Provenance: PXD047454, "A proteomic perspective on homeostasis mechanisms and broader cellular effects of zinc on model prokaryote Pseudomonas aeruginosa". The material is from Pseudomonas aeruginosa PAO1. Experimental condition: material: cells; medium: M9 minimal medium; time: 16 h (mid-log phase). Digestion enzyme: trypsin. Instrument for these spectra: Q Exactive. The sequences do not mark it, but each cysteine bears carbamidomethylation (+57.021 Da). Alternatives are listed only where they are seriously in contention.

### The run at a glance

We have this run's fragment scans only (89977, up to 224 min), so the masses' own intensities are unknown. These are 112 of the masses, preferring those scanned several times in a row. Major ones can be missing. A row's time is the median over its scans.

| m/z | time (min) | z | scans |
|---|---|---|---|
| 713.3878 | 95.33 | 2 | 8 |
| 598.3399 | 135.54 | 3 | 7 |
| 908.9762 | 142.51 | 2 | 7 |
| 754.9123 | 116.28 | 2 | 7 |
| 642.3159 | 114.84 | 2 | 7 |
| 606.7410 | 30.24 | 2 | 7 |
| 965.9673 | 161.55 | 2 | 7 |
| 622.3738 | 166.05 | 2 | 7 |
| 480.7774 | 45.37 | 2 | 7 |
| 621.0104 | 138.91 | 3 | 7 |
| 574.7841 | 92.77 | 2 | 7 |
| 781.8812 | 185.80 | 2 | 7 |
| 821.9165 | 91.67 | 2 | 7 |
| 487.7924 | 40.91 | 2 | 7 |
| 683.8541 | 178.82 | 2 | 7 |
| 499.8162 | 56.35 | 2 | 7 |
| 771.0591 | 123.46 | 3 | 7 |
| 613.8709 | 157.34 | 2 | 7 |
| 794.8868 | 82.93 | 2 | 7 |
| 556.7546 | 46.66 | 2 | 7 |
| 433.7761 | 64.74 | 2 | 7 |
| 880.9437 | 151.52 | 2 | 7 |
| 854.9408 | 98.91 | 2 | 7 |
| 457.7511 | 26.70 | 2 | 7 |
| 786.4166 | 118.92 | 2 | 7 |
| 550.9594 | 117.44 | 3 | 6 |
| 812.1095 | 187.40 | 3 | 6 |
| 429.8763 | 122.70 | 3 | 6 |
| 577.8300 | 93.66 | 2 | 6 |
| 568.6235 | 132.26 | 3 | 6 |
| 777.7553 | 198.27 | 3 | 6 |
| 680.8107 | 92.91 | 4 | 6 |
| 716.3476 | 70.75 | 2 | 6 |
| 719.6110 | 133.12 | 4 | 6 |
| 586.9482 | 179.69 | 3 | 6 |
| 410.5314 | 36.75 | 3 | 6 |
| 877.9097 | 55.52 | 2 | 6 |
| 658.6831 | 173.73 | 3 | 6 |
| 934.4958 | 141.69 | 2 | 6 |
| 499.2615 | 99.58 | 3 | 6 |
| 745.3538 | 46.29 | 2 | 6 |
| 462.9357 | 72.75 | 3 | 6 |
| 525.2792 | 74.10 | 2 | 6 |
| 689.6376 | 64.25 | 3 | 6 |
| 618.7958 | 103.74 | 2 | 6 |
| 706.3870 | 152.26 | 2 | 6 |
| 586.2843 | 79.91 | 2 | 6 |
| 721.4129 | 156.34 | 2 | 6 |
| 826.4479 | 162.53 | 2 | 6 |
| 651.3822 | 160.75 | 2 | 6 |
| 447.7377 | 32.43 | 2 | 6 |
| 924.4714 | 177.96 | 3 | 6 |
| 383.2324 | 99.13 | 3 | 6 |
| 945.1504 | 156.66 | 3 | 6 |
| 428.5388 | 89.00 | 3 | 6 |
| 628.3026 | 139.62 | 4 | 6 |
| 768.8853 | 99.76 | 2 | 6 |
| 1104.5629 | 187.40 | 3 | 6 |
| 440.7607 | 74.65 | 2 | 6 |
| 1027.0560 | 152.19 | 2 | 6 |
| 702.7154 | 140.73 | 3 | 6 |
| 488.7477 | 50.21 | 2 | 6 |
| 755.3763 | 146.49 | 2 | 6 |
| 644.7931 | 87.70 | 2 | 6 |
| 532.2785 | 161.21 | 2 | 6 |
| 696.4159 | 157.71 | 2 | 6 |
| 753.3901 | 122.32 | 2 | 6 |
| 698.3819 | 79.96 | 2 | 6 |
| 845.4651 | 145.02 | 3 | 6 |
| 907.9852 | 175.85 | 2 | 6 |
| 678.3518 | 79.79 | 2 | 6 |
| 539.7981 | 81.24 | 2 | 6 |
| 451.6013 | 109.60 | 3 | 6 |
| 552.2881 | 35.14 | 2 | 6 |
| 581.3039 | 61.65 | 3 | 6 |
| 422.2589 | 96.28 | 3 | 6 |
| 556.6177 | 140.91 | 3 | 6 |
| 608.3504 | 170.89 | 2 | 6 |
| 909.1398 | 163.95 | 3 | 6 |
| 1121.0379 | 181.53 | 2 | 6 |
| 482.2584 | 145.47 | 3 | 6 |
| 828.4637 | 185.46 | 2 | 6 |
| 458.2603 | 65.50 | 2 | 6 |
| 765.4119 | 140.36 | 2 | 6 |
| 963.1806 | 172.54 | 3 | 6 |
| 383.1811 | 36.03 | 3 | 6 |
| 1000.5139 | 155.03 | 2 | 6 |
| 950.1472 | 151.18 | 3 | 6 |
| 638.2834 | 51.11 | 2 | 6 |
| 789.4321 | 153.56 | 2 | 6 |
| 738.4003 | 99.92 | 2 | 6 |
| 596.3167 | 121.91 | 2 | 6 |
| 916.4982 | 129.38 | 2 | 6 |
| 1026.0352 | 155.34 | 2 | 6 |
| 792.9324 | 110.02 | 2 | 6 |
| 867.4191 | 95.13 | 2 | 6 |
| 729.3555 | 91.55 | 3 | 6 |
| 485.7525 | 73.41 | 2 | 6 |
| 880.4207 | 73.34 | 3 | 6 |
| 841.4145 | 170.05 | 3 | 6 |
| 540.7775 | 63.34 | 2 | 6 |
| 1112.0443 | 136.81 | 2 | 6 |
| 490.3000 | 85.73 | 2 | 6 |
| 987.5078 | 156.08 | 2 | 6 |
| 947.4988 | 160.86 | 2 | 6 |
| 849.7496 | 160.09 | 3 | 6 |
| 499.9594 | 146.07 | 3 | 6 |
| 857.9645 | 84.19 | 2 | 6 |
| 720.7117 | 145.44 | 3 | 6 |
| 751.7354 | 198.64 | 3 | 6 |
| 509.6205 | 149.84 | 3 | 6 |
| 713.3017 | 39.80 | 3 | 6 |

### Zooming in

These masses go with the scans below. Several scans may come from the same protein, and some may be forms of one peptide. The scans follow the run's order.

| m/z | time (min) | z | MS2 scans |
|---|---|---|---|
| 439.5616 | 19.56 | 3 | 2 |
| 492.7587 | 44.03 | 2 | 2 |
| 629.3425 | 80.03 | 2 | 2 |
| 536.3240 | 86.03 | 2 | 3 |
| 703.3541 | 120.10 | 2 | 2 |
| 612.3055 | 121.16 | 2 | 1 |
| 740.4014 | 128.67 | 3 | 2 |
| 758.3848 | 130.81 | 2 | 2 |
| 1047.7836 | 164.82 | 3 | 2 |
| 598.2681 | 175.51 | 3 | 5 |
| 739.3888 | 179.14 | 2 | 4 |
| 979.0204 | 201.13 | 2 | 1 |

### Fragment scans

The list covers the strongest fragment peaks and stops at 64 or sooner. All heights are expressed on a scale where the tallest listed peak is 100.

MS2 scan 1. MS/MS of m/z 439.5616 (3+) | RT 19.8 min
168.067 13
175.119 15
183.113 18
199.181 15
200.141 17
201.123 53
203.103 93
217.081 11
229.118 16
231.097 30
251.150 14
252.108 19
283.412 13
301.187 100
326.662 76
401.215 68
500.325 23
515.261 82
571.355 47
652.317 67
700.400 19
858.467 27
Plausible peptides:
  TEEVASEAAKPGK (99%)
Source protein: Flagellar protein FliL (PA1442, Q9I3Q5)
Explained peaks: y3+ = 301.19, y5+ = 500.33, y6+ = 571.36, y7+ = 700.40, y9+ = 858.47, b2+ = 231.10, a2+ = 203.10, int AK = 200.14, int EV-CO = 201.12, int SE = 217.08, int EV = 229.12

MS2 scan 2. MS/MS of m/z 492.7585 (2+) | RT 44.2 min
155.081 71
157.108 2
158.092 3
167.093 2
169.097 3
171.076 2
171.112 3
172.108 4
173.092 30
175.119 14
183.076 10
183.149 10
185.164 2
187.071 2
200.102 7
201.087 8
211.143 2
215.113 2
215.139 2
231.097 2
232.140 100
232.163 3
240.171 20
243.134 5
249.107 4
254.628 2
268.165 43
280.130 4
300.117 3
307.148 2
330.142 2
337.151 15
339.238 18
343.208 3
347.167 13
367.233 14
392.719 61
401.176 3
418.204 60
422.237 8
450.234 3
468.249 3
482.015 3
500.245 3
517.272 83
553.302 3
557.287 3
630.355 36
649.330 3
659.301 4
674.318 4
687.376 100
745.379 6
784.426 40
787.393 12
Plausible peptides:
  EAPGLVADGR (99%)
Source protein: Cytidylate kinase (cmk, Q9HZ70)
Explained peaks: y1+ = 175.12, y2+ = 232.14, y3+ = 347.17, y4+ = 418.20, y5+ = 517.27, y6+ = 630.36, y7+ = 687.38, y8+ = 784.43, y8++ = 392.72, b2+ = 201.09, b5+ = 468.25, y1-H2O+ = 157.11, y1-NH3+ = 158.09, y2-NH3+ = 215.11, y3-NH3+ = 330.14, y4-NH3+ = 401.18, y5-NH3+ = 500.25, b2-H2O+ = 183.08, b3-H2O+ = 280.13, b4-H2O+ = 337.15, b5-H2O+ = 450.23, a2+ = 173.09, int PG = 155.08, int AP = 169.10, int GL = 171.11, int AD = 187.07, int PGL = 268.17, int PGLV = 367.23

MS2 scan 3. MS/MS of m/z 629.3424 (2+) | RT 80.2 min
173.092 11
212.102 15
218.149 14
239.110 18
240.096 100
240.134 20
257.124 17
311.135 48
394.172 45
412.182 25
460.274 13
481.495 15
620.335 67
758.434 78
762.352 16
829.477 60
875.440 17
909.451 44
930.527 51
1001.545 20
Plausible peptides:
  QQATAGLQELAK (99%)
Source protein: Flagellar protein FliL (PA1442, Q9I3Q5)
Explained peaks: y2+ = 218.15, y4+ = 460.27, y7+ = 758.43, y8+ = 829.48, y9+ = 930.53, y10+ = 1001.55, b2+ = 257.12, b2-H2O+ = 239.11, b2-NH3+ = 240.10, b3-NH3+ = 311.14, b4-NH3+ = 412.18, b9-H2O+ = 909.45, p-H2O++ = 620.34, int AT = 173.09

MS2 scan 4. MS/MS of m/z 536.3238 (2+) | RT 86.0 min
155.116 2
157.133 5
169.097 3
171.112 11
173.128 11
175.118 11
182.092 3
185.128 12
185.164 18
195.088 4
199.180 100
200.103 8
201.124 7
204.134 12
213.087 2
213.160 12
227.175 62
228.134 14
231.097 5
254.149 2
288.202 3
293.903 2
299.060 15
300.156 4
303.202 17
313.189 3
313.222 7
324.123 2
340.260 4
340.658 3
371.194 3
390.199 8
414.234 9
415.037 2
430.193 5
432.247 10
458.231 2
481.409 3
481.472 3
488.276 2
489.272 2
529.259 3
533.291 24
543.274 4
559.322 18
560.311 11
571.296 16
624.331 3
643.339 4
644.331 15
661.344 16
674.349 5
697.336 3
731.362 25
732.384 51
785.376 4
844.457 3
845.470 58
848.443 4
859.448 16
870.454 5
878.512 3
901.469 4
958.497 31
Plausible peptides:
  LLLAQTEVGK (99%)
Source protein: Low specificity L-threonine aldolase (ltaE, Q9HTF1)
Explained peaks: y2+ = 204.13, y3+ = 303.20, y4+ = 432.25, y5+ = 533.29, y6+ = 661.34, y7+ = 732.38, y8+ = 845.47, b2+ = 227.18, b3+ = 340.26, y4-H2O+ = 414.23, y6-H2O+ = 643.34, y6-NH3+ = 644.33, a2+ = 199.18, int LA-CO = 157.13, int LA = 185.13, int AQ = 200.10, int TE-H2O = 213.09, int TE = 231.10, int LAQ = 313.19, int AQTE = 430.19

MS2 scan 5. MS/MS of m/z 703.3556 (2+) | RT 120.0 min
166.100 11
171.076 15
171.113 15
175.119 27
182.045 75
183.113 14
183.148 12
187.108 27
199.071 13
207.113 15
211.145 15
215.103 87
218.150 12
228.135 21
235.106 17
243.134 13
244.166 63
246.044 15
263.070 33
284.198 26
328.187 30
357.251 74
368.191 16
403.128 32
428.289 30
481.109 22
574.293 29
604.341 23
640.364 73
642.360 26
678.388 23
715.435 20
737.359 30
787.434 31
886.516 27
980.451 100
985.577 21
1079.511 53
Plausible peptides:
  DM[Oxidation]GTVVFPDAPLK (99%)
Source protein: Cytidylate kinase (cmk, Q9HZ70)
Explained peaks: y3+ = 357.25, y4+ = 428.29, y6+ = 640.36, y7+ = 787.43, y8+ = 886.52, y9+ = 985.58, b2+ = 263.07, b2-CH4SO+ = 199.07, b4-H2O+ = 403.13

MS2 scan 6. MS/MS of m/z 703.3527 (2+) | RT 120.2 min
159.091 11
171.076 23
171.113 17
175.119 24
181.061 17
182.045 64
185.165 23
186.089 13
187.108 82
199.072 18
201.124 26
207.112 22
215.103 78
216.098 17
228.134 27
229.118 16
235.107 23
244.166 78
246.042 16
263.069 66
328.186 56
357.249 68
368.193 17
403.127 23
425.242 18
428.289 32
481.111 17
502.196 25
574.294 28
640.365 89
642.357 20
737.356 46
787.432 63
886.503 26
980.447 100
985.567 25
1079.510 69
The same precursor as scan 5 and at about the same time. Shared peaks include scan 5's b2+, y3+, y4+, y6+, y7+, y8+ and y9+.
Plausible peptides:
  DM[Oxidation]GTVVFPDAPLK (99%)
Source protein: Cytidylate kinase (cmk, Q9HZ70)
Explained peaks: y3+ = 357.25, y4+ = 428.29, y6+ = 640.37, y7+ = 787.43, y8+ = 886.50, y9+ = 985.57, b2+ = 263.07, b2-CH4SO+ = 199.07, b4-H2O+ = 403.13, b5-H2O+ = 502.20

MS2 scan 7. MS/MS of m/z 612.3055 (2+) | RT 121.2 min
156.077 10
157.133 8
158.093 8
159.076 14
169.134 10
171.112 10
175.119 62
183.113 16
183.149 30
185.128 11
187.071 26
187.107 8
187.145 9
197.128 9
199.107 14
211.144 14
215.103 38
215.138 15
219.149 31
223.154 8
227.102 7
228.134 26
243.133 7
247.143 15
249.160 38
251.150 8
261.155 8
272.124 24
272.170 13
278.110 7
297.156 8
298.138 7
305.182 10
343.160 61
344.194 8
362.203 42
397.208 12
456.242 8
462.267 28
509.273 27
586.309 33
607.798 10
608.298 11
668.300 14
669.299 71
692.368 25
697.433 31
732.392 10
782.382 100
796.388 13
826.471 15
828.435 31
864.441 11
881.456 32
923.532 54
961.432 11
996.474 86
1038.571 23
Plausible peptides:
  AGVDVLCFGGTK (99%)
Source protein: Low specificity L-threonine aldolase (ltaE, Q9HTF1)
Explained peaks: y3+ = 305.18, y4+ = 362.20, y5+ = 509.27, y6+ = 669.30, y7+ = 782.38, y8+ = 881.46, y9+ = 996.47, b3+ = 228.13, b4+ = 343.16, y4-H2O+ = 344.19, y8-NH3+ = 864.44, int GVD = 272.12

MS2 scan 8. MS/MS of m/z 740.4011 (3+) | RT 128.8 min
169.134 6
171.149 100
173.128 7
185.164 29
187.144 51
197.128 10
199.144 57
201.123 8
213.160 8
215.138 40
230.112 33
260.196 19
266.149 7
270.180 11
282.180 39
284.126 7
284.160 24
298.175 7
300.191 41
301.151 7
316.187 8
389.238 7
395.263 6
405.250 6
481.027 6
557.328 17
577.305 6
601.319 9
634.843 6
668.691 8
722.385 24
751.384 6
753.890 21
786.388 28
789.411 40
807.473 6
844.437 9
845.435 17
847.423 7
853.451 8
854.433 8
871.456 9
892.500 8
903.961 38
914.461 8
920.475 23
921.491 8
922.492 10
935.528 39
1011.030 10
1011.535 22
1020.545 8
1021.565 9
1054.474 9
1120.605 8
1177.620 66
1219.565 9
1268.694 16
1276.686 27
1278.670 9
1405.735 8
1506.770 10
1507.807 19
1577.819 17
Plausible peptides:
  VVTLTQATEVGTVYRPDELK (99%)
Source protein: Low specificity L-threonine aldolase (ltaE, Q9HTF1)
Explained peaks: y2+ = 260.20, y3+ = 389.24, y5+ = 601.32, y7+ = 920.48, y9+ = 1120.61, y10+ = 1177.62, y11+ = 1276.69, y12+ = 1405.74, y13+ = 1506.77, y13++ = 753.89, y14+ = 1577.82, y14++ = 789.41, y15++ = 853.45, y16++ = 903.96, y18++ = 1011.03, b2+ = 199.14, b3+ = 300.19, y15-H2O++ = 844.44, b3-H2O+ = 282.18, b4-H2O+ = 395.26, a2+ = 171.15, int VT-CO = 173.13, int TL-CO = 187.14, int TL-H2O = 197.13, int VT = 201.12, int TL = 215.14, int TQ = 230.11, int TLT-H2O = 298.18, int TQA = 301.15, int TLT = 316.19, y18++ isotope = 1011.54
Probably co-isolated: LVGYLGALHPELAK, charge 2, m/z 740.93; its peaks: b2+ = 213.16, b3+ = 270.18, y5+ = 557.33, y7+ = 807.47, y9+ = 935.53, y12+ = 1268.69

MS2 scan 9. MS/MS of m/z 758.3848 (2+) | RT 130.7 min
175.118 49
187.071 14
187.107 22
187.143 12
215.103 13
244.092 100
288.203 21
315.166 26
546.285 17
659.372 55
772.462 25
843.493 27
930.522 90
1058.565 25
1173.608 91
Plausible peptides:
  GADVDQSALLEEIR (99%)
Source protein: Cytidylate kinase (cmk, Q9HZ70)
Explained peaks: y1+ = 175.12, y2+ = 288.20, y4+ = 546.29, y5+ = 659.37, y6+ = 772.46, y7+ = 843.49, y8+ = 930.52, y10+ = 1173.61, b3+ = 244.09, int AD = 187.07, int DV-CO = 187.11, int DV = 215.10

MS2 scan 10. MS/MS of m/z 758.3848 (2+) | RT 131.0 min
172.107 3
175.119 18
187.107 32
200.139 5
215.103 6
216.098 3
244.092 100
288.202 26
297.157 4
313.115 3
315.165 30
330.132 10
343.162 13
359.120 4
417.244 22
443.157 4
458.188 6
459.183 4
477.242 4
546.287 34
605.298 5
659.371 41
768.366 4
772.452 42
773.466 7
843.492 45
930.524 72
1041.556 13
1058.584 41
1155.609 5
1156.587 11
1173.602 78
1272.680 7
The same precursor as scan 9 and at about the same time. The peaks in common include that scan's y1+, y2+, y4+, y5+, y6+, y7+, y8+ and y10+.
Plausible peptides:
  GADVDQSALLEEIR (99%)
Source protein: Cytidylate kinase (cmk, Q9HZ70)
Explained peaks: y1+ = 175.12, y2+ = 288.20, y3+ = 417.24, y4+ = 546.29, y5+ = 659.37, y6+ = 772.45, y7+ = 843.49, y8+ = 930.52, y9+ = 1058.58, y10+ = 1173.60, y11+ = 1272.68, b3+ = 244.09, b4+ = 343.16, b5+ = 458.19, y9-NH3+ = 1041.56, y10-H2O+ = 1155.61, y10-NH3+ = 1156.59, a3+ = 216.10, a4+ = 315.17, int DV-CO = 187.11, int DV = 215.10, int DVD = 330.13

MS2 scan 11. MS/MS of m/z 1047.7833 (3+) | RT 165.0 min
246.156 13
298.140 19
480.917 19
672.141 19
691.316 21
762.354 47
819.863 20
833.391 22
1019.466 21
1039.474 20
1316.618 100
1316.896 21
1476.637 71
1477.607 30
Plausible peptides:
  TDHTQQFASDNYSGICPEAWAAMAEANR (60%)
Source protein: Low specificity L-threonine aldolase (ltaE, Q9HTF1), if the peptide is right
Explained peaks: y6+ = 691.32, y7+ = 762.35, y8+ = 833.39, y9+ = 1019.47, y13+ = 1476.64, b13-H2O+ = 1477.61, int PEA = 298.14

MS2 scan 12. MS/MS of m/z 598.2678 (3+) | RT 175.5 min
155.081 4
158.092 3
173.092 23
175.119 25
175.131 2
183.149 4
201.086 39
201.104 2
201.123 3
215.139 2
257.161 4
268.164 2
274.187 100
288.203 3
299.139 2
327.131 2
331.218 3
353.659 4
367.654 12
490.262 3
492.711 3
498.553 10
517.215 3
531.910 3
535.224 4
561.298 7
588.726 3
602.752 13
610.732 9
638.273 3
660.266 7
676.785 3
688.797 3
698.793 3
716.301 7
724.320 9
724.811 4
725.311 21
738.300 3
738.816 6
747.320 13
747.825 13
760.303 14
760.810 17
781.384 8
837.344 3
Plausible peptides: no reliable match

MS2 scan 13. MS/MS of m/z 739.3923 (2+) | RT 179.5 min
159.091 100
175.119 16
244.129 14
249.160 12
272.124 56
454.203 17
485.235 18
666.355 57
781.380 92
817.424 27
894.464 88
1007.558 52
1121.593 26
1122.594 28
Plausible peptides:
  LGWNLLDSGALYR (99%)
Source protein: Cytidylate kinase (cmk, Q9HZ70)
Explained peaks: y1+ = 175.12, y6+ = 666.36, y7+ = 781.38, y8+ = 894.46, y9+ = 1007.56, y10+ = 1121.59, b4-NH3+ = 454.20, b11-H2O+ = 1122.59, imm. W = 159.09

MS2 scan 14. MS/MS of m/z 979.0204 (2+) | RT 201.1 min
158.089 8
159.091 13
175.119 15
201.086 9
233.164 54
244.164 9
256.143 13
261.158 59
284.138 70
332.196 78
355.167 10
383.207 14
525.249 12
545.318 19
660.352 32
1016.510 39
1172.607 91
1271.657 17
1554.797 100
Plausible peptides:
  FLAAPWVGVLQDDAWLR (99%)
Source protein: Low specificity L-threonine aldolase (ltaE, Q9HTF1)
Explained peaks: y1+ = 175.12, y4+ = 545.32, y5+ = 660.35, y8+ = 1016.51, y10+ = 1172.61, y11+ = 1271.66, y13+ = 1554.80, b2+ = 261.16, b3+ = 332.20, a2+ = 233.16, int PW-CO = 256.14, int PW = 284.14, int PWV = 383.21, imm. W = 159.09

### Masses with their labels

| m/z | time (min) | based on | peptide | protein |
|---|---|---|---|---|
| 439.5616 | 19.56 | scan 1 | TEEVASEAAKPGK | Flagellar protein FliL (Q9I3Q5) |
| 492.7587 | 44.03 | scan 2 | EAPGLVADGR | cmk |
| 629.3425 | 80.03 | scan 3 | QQATAGLQELAK | Flagellar protein FliL (Q9I3Q5) |
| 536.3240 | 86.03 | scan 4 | LLLAQTEVGK | ltaE |
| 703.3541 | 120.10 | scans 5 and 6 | DM[Oxidation]GTVVFPDAPLK | cmk |
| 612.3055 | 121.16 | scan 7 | AGVDVLCFGGTK | ltaE |
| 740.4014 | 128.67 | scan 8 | VVTLTQATEVGTVYRPDELK | ltaE |
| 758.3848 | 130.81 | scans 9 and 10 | GADVDQSALLEEIR | cmk |
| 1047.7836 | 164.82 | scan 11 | TDHTQQFASDNYSGICPEAWAAMAEANR (uncertain) | ltaE, if the peptide is right |
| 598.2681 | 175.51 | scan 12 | no label | - |
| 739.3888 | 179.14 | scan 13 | LGWNLLDSGALYR | cmk |
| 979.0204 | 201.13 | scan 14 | FLAAPWVGVLQDDAWLR | ltaE |

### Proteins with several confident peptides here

- Scans 1 and 3: 2 peptides of Flagellar protein FliL (PA1442, Q9I3Q5). These scans cover residues 55-67 and 143-154 of its 173 residues.
- Scans 2, 5, 6, 9, 10 and 13: 4 peptides of Cytidylate kinase (cmk, Q9HZ70). These scans cover residues 29-41, 124-146 and 168-181 of its 229 residues.
- Scans 4, 7, 8 and 14: 4 peptides of Low specificity L-threonine aldolase (ltaE, Q9HTF1). These scans cover residues 107-116, 139-158, 196-207 and 243-259 of its 346 residues. Scan 11 may belong here too.